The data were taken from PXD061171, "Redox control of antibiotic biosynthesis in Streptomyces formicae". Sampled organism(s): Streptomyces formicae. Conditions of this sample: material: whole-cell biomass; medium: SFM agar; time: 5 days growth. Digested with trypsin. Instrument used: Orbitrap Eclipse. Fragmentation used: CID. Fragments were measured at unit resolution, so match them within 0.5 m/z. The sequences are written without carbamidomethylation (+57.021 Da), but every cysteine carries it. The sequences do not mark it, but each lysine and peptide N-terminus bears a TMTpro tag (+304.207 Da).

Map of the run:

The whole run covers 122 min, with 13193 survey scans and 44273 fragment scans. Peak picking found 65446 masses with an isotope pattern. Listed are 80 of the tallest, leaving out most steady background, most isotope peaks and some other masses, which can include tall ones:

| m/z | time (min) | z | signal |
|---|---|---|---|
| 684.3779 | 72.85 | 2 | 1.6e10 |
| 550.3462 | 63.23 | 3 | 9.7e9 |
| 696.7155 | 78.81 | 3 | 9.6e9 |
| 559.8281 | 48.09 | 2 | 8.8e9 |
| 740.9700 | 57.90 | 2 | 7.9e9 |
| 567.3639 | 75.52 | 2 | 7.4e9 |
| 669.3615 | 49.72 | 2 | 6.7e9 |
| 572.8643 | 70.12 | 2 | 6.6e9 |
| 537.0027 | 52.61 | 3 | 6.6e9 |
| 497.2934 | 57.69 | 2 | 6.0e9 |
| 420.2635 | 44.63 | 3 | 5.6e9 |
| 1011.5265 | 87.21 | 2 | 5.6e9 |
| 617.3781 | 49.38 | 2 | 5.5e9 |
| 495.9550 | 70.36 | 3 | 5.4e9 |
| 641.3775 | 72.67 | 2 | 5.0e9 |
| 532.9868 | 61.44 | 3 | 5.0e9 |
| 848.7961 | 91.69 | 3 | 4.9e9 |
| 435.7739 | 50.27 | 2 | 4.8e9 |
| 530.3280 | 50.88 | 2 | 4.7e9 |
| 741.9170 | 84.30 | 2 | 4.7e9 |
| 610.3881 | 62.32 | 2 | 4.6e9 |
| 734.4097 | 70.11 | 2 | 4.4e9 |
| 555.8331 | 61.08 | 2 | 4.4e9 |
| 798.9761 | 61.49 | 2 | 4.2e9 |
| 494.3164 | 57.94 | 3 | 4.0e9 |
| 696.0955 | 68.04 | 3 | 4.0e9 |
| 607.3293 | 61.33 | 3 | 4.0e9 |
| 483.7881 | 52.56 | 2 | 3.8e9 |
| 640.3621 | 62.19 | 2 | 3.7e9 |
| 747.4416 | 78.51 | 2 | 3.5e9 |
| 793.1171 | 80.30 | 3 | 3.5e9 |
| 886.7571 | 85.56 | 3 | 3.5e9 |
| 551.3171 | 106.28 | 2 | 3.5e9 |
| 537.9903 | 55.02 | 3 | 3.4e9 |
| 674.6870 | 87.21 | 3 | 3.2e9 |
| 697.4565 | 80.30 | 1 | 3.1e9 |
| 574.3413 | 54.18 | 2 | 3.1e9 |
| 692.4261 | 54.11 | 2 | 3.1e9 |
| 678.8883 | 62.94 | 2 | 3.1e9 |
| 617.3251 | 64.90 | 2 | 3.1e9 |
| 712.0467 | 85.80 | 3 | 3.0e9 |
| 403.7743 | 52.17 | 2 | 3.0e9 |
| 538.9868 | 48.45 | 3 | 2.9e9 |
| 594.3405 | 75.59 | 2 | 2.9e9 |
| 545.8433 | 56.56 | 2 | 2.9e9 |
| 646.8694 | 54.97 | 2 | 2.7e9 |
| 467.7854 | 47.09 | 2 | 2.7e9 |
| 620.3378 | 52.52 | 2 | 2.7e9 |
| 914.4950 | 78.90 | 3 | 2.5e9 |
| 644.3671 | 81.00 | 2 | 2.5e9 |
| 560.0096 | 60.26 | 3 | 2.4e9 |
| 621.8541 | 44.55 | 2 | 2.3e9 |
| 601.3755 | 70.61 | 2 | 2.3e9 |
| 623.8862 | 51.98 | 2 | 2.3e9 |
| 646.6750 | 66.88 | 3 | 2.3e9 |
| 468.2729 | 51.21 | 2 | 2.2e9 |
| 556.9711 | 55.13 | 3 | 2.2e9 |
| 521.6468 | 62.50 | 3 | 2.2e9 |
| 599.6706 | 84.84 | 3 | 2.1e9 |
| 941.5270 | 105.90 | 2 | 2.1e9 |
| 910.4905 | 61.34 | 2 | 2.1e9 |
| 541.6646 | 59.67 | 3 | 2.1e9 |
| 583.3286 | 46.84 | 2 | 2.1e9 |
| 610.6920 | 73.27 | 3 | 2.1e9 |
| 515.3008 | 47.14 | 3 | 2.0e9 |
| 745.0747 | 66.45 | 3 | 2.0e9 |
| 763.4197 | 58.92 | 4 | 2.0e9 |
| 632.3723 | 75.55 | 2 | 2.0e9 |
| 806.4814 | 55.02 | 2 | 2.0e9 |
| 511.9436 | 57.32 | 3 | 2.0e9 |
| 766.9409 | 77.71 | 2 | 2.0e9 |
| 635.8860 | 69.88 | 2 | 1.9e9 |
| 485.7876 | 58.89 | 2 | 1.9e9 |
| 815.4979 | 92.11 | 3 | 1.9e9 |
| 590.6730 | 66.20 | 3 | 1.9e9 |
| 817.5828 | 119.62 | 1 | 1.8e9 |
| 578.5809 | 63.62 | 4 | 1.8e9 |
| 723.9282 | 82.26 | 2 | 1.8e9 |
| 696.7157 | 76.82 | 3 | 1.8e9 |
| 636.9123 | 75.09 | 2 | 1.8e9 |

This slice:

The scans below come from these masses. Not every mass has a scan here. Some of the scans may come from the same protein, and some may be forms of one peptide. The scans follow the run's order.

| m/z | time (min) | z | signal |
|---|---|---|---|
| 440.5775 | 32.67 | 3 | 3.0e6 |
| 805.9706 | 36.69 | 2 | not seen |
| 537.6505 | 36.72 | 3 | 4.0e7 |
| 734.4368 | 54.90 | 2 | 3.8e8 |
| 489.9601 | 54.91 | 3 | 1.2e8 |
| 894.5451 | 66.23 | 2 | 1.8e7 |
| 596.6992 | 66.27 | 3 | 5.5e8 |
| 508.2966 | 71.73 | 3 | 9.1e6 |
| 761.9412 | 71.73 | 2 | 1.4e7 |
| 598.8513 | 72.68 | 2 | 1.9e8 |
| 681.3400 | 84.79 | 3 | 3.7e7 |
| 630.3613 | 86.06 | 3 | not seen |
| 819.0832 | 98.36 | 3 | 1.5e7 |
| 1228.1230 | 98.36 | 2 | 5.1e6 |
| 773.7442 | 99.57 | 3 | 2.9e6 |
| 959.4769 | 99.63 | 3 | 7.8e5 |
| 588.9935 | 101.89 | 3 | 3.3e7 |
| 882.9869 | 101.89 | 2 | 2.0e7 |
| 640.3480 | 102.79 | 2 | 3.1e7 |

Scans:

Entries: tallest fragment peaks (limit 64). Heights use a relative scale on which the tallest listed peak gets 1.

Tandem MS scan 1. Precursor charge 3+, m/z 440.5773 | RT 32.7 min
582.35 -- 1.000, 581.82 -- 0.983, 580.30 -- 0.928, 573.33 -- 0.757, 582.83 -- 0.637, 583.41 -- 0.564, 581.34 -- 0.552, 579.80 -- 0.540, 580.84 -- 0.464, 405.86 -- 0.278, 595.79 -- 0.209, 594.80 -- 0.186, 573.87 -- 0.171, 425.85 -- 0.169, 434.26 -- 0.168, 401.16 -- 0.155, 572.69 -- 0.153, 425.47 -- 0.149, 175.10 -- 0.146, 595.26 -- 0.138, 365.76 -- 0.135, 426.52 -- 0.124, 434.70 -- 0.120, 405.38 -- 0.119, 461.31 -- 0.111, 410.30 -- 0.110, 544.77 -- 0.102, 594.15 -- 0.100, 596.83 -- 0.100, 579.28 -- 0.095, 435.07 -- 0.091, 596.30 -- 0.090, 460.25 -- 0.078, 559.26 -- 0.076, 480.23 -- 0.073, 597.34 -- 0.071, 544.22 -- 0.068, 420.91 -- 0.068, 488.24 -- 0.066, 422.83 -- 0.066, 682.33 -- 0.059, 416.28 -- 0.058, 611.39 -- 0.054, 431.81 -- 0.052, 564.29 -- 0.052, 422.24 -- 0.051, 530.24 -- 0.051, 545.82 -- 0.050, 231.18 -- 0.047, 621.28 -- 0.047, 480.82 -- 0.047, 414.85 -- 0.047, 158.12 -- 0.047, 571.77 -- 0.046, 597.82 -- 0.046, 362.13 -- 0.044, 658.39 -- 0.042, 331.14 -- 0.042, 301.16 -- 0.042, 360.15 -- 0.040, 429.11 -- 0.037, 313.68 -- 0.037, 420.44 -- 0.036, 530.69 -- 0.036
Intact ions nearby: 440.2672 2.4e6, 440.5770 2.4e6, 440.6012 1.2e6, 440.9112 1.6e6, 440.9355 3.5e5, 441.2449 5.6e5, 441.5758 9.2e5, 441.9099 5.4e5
Fragment annotation:
573.33	b8++
401.16	y3+
175.10	y1+
434.70	precursor-H2O+++
461.31	b2+
460.25	b6++
621.28	b3+
362.13	b1+
Match: GVCAARPER
Match confidence: 90%
Protein: Small RNA 2'-O-methyltransferase (KY5_6115, A0A291QI62)

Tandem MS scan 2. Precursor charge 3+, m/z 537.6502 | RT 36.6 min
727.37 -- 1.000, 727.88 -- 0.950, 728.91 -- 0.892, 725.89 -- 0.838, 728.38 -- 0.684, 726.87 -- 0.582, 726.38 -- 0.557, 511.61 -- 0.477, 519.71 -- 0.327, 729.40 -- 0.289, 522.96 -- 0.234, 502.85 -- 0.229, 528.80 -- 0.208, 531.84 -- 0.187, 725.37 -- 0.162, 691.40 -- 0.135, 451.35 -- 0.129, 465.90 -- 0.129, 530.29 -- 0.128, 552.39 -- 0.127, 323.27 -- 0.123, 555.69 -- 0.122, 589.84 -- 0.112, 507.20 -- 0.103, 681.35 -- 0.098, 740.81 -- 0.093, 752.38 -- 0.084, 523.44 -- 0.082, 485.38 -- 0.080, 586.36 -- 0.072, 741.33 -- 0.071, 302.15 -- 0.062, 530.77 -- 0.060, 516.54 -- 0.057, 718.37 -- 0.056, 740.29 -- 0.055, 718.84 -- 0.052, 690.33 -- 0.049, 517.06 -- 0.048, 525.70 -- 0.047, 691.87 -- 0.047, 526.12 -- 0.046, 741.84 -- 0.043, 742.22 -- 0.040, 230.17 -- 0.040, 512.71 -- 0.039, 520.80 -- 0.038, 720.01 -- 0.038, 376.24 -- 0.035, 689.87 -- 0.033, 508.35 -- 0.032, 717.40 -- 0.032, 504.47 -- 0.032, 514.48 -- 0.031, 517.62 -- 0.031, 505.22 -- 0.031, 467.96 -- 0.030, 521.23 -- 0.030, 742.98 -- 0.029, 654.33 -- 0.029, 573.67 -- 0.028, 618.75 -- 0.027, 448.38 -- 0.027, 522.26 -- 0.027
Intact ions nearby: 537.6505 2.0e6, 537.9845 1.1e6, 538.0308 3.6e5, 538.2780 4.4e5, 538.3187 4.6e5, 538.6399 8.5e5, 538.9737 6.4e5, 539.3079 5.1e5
Fragment annotation:
531.84	precursor-H2O+++
451.35	y1+
465.90	b6++
530.29	b7++
552.39	y2+
681.35	y3+
376.24	b1+
Match: AARPTEETK
Match confidence: 90%
Protein: Aminopeptidase N (KY5_2782, A0A291Q7N3)

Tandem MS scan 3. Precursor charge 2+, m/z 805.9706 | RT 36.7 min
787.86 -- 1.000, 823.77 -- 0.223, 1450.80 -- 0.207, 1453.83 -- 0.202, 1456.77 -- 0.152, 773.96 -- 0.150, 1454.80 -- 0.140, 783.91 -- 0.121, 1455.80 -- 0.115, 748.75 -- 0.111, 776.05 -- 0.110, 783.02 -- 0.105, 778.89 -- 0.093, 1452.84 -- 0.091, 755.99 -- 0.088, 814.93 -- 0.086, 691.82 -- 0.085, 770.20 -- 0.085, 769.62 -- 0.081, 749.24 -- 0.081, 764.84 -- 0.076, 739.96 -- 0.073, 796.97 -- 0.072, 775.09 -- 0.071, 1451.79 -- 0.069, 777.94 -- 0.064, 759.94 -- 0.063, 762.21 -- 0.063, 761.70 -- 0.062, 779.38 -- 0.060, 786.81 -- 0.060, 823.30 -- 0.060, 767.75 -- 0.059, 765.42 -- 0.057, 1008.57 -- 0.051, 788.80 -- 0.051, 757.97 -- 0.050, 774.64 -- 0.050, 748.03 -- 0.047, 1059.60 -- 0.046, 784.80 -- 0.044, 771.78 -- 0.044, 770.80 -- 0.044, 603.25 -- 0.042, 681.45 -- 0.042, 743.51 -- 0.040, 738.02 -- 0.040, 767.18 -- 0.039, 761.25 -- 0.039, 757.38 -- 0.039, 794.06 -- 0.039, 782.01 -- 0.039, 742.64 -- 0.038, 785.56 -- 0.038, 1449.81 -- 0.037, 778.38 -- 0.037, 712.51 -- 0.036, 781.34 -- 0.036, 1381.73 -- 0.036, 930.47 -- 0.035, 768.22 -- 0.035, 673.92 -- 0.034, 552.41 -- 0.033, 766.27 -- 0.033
Fragment annotation:
1008.57	y6+
1059.60	b7+
603.25	b3+
681.45	y3+
930.47	b6+
552.41	y2+
Match: AARPTEETK
Match confidence: 90%
Protein: Aminopeptidase N (KY5_2782, A0A291Q7N3)

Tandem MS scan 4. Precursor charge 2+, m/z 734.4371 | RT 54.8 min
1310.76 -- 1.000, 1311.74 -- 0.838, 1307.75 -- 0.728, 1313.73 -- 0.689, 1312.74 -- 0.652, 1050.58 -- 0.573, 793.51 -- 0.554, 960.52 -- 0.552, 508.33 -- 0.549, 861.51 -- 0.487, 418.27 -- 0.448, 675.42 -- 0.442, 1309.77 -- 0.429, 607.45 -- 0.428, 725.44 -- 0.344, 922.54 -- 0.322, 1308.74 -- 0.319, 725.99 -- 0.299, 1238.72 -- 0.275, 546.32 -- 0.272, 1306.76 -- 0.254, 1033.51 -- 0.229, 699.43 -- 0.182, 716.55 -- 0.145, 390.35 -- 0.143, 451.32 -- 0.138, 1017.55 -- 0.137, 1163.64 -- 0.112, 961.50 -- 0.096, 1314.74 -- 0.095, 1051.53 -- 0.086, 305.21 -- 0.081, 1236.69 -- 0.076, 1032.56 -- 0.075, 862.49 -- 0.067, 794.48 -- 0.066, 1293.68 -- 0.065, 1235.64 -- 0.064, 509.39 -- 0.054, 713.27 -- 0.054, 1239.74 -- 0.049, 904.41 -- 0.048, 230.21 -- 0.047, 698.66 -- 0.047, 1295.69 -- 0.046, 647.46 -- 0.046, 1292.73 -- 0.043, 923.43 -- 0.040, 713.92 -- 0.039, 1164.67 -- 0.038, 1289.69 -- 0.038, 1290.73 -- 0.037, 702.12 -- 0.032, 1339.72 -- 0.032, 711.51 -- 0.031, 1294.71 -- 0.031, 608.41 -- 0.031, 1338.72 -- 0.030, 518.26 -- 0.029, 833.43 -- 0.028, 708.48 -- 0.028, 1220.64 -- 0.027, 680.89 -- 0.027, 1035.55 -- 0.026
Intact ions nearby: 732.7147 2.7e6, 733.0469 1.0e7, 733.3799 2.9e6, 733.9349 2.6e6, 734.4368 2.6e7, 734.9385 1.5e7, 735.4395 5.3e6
Fragment annotation:
1050.58	y7+
793.51	y5+
960.52	b6+
508.33	y2+
861.51	b5+
418.27	b1+
675.42	b3+
607.45	y3+
725.44	precursor-H2O++
922.54	y6+
546.32	b2+
1033.51	y7-NH3+
390.35	a1+
451.32	y1+
1017.55	b7+
961.50	b6+ iso1
1051.53	y7+ iso1
1032.56	y7-H2O+
862.49	b5+ iso1
794.48	y5+ iso1
509.39	y2+ iso1
647.46	a3+
923.43	y6+ iso1
608.41	y3+ iso1
518.26	a2+
833.43	a5+
Match: LQEGEVGK
Match confidence: 99%
Protein: Small secreted protein (KY5_4363, A0A291QCF2)

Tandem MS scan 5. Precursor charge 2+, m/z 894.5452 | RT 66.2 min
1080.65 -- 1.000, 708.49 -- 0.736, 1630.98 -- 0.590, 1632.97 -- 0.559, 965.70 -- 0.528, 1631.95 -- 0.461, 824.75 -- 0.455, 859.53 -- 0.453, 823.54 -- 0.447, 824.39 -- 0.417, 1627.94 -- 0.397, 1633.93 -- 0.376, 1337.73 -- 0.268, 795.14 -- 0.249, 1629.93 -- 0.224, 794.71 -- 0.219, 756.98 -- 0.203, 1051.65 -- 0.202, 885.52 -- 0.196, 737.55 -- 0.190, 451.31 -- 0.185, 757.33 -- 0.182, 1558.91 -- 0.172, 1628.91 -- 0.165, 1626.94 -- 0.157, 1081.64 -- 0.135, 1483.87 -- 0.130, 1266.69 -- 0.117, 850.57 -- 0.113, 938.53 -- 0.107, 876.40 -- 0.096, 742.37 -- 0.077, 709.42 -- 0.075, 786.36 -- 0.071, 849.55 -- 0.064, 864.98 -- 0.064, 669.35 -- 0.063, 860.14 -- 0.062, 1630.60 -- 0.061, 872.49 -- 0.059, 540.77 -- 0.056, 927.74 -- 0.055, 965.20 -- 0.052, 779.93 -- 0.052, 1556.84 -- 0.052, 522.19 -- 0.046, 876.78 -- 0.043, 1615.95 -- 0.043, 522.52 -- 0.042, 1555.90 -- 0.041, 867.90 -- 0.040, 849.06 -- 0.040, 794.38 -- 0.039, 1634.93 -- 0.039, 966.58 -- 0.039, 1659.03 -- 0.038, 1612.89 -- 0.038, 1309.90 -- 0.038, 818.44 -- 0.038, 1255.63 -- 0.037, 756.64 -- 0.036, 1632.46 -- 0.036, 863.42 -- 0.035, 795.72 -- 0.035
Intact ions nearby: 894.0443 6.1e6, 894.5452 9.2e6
Fragment annotation:
1080.65	b4+
708.49	y3+
965.70	b3+
823.54	y4+
1337.73	b6+
1051.65	y6+
885.52	precursor-H2O++
737.55	b1+
451.31	y1+
1081.64	b4+ iso1
1266.69	b5+
850.57	b2+
938.53	y5+
709.42	y3+ iso1
522.52	y2+
966.58	b3+ iso1
1309.90	a6+
Match: KLDDWAK
Match confidence: 99%
Protein: Small secreted protein (KY5_4363, A0A291QCF2)

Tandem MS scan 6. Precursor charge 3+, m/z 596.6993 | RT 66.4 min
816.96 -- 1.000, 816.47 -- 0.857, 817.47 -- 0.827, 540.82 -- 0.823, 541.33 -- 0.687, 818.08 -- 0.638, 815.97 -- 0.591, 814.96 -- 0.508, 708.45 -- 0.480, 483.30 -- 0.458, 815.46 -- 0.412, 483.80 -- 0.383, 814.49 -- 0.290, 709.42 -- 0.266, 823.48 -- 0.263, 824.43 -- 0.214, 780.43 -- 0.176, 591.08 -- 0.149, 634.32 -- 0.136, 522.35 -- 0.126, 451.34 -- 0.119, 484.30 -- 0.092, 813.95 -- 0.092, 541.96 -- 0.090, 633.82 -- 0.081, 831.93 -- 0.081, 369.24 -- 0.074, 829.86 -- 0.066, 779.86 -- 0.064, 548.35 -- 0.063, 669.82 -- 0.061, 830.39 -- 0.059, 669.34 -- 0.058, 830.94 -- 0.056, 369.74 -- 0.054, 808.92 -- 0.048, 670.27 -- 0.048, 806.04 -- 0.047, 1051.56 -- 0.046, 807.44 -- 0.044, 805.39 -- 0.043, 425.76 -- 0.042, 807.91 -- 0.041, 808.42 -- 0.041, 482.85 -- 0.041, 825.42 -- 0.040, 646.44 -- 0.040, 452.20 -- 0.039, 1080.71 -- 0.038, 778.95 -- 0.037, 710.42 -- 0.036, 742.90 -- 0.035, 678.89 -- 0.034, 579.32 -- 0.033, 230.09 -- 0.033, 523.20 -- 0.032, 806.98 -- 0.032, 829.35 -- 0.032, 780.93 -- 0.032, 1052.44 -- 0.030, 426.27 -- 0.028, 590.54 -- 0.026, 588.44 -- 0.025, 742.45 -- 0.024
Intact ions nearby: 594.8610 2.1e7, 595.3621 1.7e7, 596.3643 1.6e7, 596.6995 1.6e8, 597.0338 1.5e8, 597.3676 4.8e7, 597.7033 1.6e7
The same neutral mass as scan 5, at another charge and at about the same time. Recurring here: scan 5's b4+, y1+, y2+, y3+, y4+ and y6+.
Fragment annotation:
540.82	b4++
708.45	y3+
483.30	b3++
709.42	y3+ iso1
823.48	y4+
591.08	precursor-H2O+++
634.32	b5++
522.35	y2+
451.34	y1+
1051.56	y6+
452.20	y1+ iso1
1080.71	b4+
523.20	y2+ iso1
1052.44	y6+ iso1
Match: KLDDWAK
Match confidence: 99%
Protein: Small secreted protein (KY5_4363, A0A291QCF2)

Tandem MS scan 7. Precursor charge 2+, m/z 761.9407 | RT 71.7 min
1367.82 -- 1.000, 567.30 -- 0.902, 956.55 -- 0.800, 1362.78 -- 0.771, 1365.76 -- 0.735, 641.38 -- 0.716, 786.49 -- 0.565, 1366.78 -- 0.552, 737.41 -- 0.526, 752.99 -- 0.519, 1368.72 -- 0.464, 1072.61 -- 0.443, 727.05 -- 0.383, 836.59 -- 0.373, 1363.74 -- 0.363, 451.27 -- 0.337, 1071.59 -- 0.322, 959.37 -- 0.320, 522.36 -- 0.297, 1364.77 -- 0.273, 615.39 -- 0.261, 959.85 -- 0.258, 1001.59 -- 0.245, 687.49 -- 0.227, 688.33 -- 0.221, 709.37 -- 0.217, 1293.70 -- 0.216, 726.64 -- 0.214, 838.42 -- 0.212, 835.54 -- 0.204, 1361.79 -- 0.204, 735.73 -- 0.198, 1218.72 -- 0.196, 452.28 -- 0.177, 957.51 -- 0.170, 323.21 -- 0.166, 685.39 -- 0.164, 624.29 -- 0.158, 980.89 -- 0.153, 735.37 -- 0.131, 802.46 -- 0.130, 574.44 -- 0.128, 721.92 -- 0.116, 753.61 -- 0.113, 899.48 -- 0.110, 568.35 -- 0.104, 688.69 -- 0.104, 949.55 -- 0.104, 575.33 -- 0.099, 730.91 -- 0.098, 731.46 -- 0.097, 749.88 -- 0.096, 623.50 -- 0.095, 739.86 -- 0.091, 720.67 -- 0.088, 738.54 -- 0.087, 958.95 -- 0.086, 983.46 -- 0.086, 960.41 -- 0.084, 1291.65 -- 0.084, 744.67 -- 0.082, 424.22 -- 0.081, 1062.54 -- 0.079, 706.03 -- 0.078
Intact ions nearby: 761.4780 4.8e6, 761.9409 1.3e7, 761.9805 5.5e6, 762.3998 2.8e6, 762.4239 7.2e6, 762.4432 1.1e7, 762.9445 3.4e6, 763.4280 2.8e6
Fragment annotation:
567.30	b2+
956.55	y6+
786.49	y4+
737.41	b4+
752.99	precursor-H2O++
1072.61	b7+
451.27	y1+
1071.59	y7+
522.36	y2+
1001.59	b6+
709.37	a4+
838.42	b5+
452.28	b1+
957.51	y6+ iso1
685.39	y3+
624.29	b3+
899.48	y5+
568.35	b2+ iso1
738.54	b4+ iso1
983.46	b6-H2O+
424.22	a1+
Match: FDGITYAK
Match confidence: 99%
Protein: Aminopeptidase N (KY5_2782, A0A291Q7N3)

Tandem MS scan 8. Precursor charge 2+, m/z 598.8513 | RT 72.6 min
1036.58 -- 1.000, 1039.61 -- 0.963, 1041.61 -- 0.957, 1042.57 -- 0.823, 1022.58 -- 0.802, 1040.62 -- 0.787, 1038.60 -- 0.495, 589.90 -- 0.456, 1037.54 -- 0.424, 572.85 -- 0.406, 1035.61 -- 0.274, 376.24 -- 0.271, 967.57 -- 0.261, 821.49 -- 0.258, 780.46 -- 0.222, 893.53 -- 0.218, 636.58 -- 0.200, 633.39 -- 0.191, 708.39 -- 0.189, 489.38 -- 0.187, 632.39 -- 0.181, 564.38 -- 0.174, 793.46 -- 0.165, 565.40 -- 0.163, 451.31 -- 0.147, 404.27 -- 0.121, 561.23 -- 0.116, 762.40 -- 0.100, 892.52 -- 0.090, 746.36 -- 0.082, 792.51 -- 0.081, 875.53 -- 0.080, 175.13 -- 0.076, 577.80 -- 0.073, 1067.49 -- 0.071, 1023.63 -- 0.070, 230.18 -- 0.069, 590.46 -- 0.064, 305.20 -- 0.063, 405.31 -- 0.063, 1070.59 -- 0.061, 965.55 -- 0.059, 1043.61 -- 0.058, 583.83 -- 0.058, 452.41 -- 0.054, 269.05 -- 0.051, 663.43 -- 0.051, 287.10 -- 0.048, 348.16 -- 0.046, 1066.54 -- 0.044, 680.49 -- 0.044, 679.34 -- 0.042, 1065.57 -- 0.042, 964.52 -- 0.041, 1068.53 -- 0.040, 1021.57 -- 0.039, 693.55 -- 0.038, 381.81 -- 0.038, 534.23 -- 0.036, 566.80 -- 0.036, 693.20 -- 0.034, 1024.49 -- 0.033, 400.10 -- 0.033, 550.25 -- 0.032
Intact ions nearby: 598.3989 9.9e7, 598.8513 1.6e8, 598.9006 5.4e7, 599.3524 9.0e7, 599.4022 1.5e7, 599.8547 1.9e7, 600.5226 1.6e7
Fragment annotation:
1022.58	b7+
589.90	precursor-H2O++
376.24	b1+
821.49	y7+
780.46	b5+
893.53	b6+
636.58	b3+
708.39	y6+
489.38	b2+
561.23	y5+
762.40	b5-H2O+
875.53	b6-H2O+
175.13	y1+
1023.63	b7+ iso1
287.10	y2-NH3+
693.55	b4+
Match: ALFGSIER
Match confidence: 99%
Protein: Threonine--tRNA ligase (thrS, A0A291Q4A5)

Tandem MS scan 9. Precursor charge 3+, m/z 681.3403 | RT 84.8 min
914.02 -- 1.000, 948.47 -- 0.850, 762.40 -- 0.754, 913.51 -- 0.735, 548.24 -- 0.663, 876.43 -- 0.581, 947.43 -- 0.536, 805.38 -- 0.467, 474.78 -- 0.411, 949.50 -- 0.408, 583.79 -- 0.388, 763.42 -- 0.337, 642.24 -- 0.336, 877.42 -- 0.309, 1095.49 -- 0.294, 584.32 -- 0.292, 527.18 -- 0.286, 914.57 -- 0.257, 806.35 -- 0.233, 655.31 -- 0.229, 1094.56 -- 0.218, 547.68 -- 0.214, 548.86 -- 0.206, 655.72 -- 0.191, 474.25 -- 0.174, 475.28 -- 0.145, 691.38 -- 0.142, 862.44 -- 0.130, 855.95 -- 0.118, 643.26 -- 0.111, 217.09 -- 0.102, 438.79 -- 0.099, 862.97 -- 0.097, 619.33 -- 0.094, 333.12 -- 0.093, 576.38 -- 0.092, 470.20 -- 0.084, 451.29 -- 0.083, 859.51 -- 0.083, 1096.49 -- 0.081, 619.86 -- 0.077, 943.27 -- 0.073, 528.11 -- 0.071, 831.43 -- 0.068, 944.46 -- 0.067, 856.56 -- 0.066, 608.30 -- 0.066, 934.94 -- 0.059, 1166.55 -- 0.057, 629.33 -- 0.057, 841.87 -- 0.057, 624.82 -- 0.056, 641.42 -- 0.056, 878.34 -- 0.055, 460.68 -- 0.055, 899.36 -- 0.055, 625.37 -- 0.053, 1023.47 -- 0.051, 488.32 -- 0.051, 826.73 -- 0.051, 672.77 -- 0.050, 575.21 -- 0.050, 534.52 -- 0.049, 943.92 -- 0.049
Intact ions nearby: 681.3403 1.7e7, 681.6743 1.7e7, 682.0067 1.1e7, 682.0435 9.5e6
Fragment annotation:
948.47	b6+
762.40	b5+
876.43	y8+
947.43	y9+
805.38	y7+
949.50	b6+ iso1
583.79	b8++
763.42	b5+ iso1
642.24	y6+
877.42	y8+ iso1
1095.49	b7+
527.18	y5+
806.35	y7+ iso1
1094.56	y10+
547.68	y10++
474.25	y9++
691.38	b4+
643.26	y6+ iso1
438.79	y8++
619.33	b9++
333.12	y3+
576.38	b3+
470.20	y4+
451.29	y12+++
1096.49	b7+ iso1
528.11	y5+ iso1
934.94	b15++
1166.55	b8+
899.36	b14++
Match: ASLDAWFAAYDGHSAR
Match confidence: 99%
Protein: DUF4440 domain-containing protein (KY5_5445c, A0A291QG85)

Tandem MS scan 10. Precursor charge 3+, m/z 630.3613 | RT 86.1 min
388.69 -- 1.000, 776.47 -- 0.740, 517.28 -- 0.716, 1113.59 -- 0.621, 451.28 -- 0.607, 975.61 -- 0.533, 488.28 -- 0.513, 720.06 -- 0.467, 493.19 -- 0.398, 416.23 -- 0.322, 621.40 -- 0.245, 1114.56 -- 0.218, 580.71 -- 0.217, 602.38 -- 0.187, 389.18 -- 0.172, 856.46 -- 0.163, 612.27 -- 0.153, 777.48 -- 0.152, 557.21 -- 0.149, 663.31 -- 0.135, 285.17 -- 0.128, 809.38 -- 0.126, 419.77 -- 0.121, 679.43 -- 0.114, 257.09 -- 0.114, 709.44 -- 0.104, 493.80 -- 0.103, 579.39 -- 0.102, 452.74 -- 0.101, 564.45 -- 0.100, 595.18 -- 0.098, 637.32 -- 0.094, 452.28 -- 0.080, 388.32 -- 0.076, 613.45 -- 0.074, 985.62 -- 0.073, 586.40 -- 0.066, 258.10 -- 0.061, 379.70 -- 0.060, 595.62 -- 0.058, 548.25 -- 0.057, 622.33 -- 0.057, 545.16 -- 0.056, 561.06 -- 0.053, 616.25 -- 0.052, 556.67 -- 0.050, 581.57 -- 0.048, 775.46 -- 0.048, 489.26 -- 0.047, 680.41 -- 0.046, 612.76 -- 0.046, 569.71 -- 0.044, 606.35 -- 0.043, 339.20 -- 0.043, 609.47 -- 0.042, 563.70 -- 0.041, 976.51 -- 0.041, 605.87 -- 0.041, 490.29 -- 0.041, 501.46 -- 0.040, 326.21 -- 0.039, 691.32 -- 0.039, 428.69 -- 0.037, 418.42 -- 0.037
Fragment annotation:
388.69	y4++
776.47	y4+
517.28	y6++
1113.59	b7+
451.28	y1+
720.06	b10++
493.19	b6++
1114.56	b7+ iso1
856.46	b5+
777.48	y4+ iso1
557.21	b7++
663.31	b9++
419.77	b5-H2O++
679.43	y3+
709.44	b4+
452.74	y5++
564.45	y2+
452.28	y1+ iso1
985.62	b6+
548.25	b7-H2O++
680.41	y3+ iso1
605.87	b8++
691.32	b4-H2O+
428.69	b5++
Match: VFASFEQPDLK
Match confidence: 99%
Protein: Aminopeptidase N (KY5_2782, A0A291Q7N3)

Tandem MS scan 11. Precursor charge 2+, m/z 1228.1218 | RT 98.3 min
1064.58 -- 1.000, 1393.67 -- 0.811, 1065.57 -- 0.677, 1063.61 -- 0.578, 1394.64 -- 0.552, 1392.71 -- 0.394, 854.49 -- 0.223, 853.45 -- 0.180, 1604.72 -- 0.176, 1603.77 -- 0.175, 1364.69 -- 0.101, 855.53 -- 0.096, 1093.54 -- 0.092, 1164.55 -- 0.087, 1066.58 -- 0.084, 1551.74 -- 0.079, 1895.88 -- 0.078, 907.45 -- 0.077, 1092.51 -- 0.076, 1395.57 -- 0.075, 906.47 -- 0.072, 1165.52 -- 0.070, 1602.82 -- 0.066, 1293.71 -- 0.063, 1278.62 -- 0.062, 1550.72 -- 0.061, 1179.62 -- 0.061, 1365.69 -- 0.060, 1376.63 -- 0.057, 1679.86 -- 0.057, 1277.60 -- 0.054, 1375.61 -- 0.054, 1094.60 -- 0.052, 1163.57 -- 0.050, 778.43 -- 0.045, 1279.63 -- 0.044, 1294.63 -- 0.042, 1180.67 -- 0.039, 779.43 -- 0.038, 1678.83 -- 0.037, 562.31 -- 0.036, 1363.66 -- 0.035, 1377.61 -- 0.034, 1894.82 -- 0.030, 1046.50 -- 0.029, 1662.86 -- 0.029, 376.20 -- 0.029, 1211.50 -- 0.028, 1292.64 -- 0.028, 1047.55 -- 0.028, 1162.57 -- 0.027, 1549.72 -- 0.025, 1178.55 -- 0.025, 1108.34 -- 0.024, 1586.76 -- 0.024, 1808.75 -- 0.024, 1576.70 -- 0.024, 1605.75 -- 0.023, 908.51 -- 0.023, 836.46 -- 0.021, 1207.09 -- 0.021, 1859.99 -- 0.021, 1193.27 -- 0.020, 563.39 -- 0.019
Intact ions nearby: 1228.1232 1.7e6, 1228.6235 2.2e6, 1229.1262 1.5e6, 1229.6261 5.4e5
Fragment annotation:
1064.58	a6+
1063.61	y9+
1392.71	b9+
853.45	y7+
1364.69	a9+
1092.51	b6+
906.47	b5+
1602.82	b11+
1376.63	b9-NH3+ iso1
1277.60	b8+
1375.61	b9-NH3+
1163.57	b7+
778.43	b4+
562.31	b2+
1363.66	y12+
1046.50	y9-NH3+
376.20	b1+
1292.64	y11+
1549.72	y13+
1178.55	y10+
836.46	y7-NH3+
Match: AWSEQWANDPLPGTYFLR
Match confidence: 99%
Protein: Secreted protein (KY5_6591c, A0A291QIR5)

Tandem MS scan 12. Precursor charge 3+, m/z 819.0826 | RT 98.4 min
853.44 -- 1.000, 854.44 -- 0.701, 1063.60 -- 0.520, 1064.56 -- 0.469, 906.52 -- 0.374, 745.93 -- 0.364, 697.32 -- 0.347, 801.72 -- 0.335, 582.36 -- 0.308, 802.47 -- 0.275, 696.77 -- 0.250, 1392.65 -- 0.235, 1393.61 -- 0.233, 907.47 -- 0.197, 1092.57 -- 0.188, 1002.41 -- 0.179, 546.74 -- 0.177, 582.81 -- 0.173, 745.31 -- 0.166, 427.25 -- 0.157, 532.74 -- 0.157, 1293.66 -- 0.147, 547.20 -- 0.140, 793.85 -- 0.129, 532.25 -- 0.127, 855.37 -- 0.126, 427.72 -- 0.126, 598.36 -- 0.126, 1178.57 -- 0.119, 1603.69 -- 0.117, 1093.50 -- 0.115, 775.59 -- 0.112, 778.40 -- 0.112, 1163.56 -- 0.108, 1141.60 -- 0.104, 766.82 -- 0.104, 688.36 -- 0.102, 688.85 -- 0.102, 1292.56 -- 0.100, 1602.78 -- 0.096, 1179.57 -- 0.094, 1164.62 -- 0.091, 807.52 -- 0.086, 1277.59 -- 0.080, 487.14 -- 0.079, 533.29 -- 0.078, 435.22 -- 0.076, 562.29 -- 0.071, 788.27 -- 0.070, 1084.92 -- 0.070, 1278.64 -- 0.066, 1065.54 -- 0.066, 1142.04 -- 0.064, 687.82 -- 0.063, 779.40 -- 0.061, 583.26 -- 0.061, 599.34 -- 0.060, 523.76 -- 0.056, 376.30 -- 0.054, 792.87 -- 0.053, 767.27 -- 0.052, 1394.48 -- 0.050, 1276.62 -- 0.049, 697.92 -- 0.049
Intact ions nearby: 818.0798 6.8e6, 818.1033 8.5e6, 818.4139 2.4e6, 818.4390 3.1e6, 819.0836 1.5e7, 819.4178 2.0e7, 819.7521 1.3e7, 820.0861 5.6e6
The same neutral mass as scan 11, in a different charge state and at about the same time. Recurring here: that scan's b7+, b8+, b9+, b11+, y7+, y9+, y10+ and y11+.
Fragment annotation:
853.44	y7+
854.44	y7+ iso1
1063.60	y9+
906.52	b5+
697.32	b9++
801.72	b11++
582.36	b7++
1392.65	b9+
1393.61	b9+ iso1
907.47	b5+ iso1
1092.57	b6+
546.74	b6++
745.31	b10++
427.25	y7++
532.74	y9++
598.36	y4+
1178.57	y10+
1603.69	b11+ iso1
1093.50	b6+ iso1
775.59	y13++
778.40	b4+
1163.56	b7+
1292.56	y11+
1602.78	b11+
1179.57	y10+ iso1
1164.62	b7+ iso1
1277.59	b8+
435.22	y3+
562.29	b2+
1278.64	b8+ iso1
687.82	b9-H2O++
779.40	b4+ iso1
599.34	y4+ iso1
376.30	b1+
792.87	b11-H2O++
Match: AWSEQWANDPLPGTYFLR
Match confidence: 99%
Protein: Secreted protein (KY5_6591c, A0A291QIR5)

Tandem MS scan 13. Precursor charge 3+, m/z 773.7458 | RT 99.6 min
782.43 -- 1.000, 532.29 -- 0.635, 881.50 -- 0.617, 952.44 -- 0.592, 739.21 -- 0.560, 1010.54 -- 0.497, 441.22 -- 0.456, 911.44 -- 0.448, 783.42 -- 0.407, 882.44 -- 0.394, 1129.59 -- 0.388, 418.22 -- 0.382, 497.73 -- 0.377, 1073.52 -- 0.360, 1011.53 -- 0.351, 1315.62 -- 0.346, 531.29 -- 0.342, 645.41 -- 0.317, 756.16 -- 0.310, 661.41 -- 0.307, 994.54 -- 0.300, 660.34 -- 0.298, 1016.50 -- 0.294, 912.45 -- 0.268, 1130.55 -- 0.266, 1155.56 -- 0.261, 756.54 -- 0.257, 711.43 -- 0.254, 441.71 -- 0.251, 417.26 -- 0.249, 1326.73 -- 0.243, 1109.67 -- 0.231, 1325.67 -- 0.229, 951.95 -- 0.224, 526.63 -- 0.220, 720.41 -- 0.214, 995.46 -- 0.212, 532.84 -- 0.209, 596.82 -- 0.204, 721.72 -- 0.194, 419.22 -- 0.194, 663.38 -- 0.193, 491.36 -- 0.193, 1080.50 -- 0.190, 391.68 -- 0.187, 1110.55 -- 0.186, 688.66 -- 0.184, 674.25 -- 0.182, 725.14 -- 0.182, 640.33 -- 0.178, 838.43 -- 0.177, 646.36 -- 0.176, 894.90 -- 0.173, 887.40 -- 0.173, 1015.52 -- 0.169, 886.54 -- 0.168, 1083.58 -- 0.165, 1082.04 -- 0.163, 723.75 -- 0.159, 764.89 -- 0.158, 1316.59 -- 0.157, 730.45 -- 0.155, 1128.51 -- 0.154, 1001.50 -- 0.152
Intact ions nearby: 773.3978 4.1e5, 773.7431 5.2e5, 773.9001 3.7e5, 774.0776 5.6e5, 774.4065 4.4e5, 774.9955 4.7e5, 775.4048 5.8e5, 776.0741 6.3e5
Fragment annotation:
782.43	y6+ or b5+
532.29	y4+
881.50	b6+
952.44	b15++
1010.54	y8+
911.44	y7+
882.44	b6+ iso1
1073.52	b17++
1011.53	y8+ iso1
645.41	y5+
994.54	b7+
912.45	y7+ iso1
417.26	y3+
1109.67	y9+
1325.67	y11+
995.46	b7+ iso1
596.82	b9-H2O++
663.38	y11++
391.68	y6++ or b5++
1110.55	y9+ iso1
640.33	b3+
838.43	b13++
646.36	y5+ iso1
Match: GYDAAVLSEVVEHLDIER
Match confidence: 99%
Protein: Small RNA 2'-O-methyltransferase (KY5_6115, A0A291QI62)

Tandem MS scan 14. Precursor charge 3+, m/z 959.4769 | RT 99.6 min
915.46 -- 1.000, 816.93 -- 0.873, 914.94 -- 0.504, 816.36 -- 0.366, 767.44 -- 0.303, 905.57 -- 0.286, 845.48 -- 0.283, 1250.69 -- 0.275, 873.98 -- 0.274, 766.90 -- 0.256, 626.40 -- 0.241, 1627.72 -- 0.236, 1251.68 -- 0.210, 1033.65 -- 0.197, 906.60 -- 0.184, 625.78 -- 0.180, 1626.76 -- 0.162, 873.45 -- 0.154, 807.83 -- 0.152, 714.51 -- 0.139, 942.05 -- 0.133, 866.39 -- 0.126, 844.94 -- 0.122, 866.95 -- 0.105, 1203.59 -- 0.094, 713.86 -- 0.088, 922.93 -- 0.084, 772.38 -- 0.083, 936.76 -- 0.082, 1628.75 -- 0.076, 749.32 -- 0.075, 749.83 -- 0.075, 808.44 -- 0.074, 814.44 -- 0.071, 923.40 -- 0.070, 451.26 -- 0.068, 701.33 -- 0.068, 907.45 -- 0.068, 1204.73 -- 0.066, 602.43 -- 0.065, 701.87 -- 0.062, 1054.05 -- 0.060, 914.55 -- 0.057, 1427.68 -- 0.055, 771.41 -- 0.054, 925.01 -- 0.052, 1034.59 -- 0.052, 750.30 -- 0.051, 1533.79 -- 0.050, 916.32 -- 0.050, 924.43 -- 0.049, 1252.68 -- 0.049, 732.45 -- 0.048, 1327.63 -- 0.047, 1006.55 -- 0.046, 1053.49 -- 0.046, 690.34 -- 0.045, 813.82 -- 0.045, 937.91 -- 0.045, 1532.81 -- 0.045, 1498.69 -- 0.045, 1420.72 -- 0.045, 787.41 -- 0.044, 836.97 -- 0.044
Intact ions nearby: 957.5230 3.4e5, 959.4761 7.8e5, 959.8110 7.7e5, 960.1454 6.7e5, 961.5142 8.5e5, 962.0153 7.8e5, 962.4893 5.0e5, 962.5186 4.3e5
Fragment annotation:
905.57	y5+
1250.69	y8+
766.90	y11-NH3++ or y11-H2O++
1251.68	y8+ iso1
625.78	y8++
1626.76	b11+
713.86	b9++
749.32	b10++
808.44	y4+
451.26	y1+
1533.79	y11-NH3+ iso1
1327.63	b8+
1006.55	y6+
690.34	y9++
813.82	b11++
1532.81	y11-NH3+
787.41	b4+
Match: DGFYYDFDVAEPFTPEDLK
Match confidence: 90%
Protein: Threonine--tRNA ligase (thrS, A0A291Q4A5)

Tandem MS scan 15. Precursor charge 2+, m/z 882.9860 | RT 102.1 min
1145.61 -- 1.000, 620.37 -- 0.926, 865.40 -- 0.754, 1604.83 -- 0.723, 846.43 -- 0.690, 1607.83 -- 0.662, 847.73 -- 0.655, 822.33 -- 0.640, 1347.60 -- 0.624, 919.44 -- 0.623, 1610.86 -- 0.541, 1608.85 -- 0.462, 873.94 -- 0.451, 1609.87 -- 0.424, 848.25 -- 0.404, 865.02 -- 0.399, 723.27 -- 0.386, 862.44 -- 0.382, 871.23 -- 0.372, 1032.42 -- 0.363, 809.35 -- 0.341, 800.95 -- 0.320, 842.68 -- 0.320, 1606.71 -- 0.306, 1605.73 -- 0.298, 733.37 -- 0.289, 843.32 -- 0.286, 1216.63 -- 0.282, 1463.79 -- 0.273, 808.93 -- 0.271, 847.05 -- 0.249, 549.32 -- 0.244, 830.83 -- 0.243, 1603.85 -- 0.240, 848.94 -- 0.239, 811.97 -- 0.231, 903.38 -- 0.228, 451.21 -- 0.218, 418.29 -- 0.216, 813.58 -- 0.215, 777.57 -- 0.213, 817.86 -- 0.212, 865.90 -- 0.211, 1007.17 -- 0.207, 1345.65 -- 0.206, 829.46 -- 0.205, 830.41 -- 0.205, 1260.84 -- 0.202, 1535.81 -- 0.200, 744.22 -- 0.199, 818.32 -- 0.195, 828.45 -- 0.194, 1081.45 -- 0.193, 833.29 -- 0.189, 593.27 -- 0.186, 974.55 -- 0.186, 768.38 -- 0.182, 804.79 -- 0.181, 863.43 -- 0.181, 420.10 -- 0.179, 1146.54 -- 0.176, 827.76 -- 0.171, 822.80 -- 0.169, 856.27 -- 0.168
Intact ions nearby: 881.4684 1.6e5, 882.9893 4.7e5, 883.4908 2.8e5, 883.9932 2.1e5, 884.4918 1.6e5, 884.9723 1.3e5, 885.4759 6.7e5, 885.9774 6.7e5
Fragment annotation:
1145.61	y11+
620.37	b3+
846.43	b5+
1347.60	y13+
919.44	y9+
873.94	precursor-H2O++
862.44	y8+
1032.42	y10+
733.37	b4+
1216.63	b9+
549.32	y5+
418.29	b1+
1345.65	b10+
829.46	b5-NH3+
828.45	b5-H2O+
974.55	b7+
863.43	y8+ iso1
420.10	y4+
1146.54	y11+ iso1
Match: LSDLLGALEETSGR
Match confidence: 99%
Protein: Aminopeptidase N (KY5_2782, A0A291Q7N3)

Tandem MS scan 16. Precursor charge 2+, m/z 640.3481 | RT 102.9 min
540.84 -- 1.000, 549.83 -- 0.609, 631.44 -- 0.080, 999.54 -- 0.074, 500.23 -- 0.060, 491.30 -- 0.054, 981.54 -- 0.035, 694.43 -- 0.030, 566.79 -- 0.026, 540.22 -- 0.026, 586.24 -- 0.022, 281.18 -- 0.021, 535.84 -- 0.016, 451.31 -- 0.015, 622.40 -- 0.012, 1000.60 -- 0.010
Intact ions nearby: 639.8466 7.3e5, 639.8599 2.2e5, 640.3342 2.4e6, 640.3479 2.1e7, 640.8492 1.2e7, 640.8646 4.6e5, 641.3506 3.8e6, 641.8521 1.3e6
Fragment annotation:
631.44	precursor-H2O++
999.54	b6+
981.54	b6-H2O+
694.43	b3+
586.24	y5+
281.18	y2+
1000.60	b6+ iso1
Match: LFEFGTVY
Match confidence: 70%
Protein: Threonine--tRNA ligase (thrS, A0A291Q4A5), if the peptide is right

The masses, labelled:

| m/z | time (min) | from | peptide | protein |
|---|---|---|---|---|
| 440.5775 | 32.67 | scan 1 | GVCAARPER | Small RNA 2'-O-methyltransferase (A0A291QI62) |
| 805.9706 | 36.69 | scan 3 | AARPTEETK | Aminopeptidase N (A0A291Q7N3) |
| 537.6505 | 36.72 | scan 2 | AARPTEETK | Aminopeptidase N (A0A291Q7N3) |
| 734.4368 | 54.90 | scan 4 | LQEGEVGK | Small secreted protein (A0A291QCF2) |
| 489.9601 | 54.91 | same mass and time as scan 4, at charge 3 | LQEGEVGK | Small secreted protein (A0A291QCF2) |
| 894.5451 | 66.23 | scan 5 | KLDDWAK | Small secreted protein (A0A291QCF2) |
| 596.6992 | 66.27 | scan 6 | KLDDWAK | Small secreted protein (A0A291QCF2) |
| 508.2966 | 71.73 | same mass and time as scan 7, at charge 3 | FDGITYAK | Aminopeptidase N (A0A291Q7N3) |
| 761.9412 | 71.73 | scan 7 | FDGITYAK | Aminopeptidase N (A0A291Q7N3) |
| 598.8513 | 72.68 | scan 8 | ALFGSIER | thrS |
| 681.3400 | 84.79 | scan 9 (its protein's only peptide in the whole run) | ASLDAWFAAYDGHSAR | DUF4440 domain-containing protein (A0A291QG85) (rests on one peptide) |
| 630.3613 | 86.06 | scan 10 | VFASFEQPDLK | Aminopeptidase N (A0A291Q7N3) |
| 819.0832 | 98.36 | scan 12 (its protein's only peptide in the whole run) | AWSEQWANDPLPGTYFLR | Secreted protein (A0A291QIR5) (rests on one peptide) |
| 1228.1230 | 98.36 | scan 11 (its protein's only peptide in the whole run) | AWSEQWANDPLPGTYFLR | Secreted protein (A0A291QIR5) (rests on one peptide) |
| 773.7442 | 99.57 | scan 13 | GYDAAVLSEVVEHLDIER | Small RNA 2'-O-methyltransferase (A0A291QI62) |
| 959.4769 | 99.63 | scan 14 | DGFYYDFDVAEPFTPEDLK | thrS |
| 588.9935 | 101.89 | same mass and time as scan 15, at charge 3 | LSDLLGALEETSGR | Aminopeptidase N (A0A291Q7N3) |
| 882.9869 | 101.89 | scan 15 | LSDLLGALEETSGR | Aminopeptidase N (A0A291Q7N3) |
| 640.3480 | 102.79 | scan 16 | LFEFGTVY (uncertain) | thrS, if the peptide is right |

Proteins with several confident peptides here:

- Scans 1 and 13: 2 peptides of Small RNA 2'-O-methyltransferase (KY5_6115, A0A291QI62). These scans cover residues 133-141 and 396-413 of its 521 residues.
- Scans 2, 3, 7, 10 and 15: 4 peptides of Aminopeptidase N (KY5_2782, A0A291Q7N3). These scans cover residues 137-147, 382-389, 424-437 and 734-742 of its 855 residues.
- Scans 4, 5 and 6: 2 peptides of Small secreted protein (KY5_4363, A0A291QCF2). These scans cover residues 35-41 and 168-175 of its 194 residues.
- Scans 8 and 14: 2 peptides of Threonine--tRNA ligase (thrS, A0A291Q4A5). These scans cover residues 100-118 and 535-542 of its 660 residues. Scan 16 may belong here too.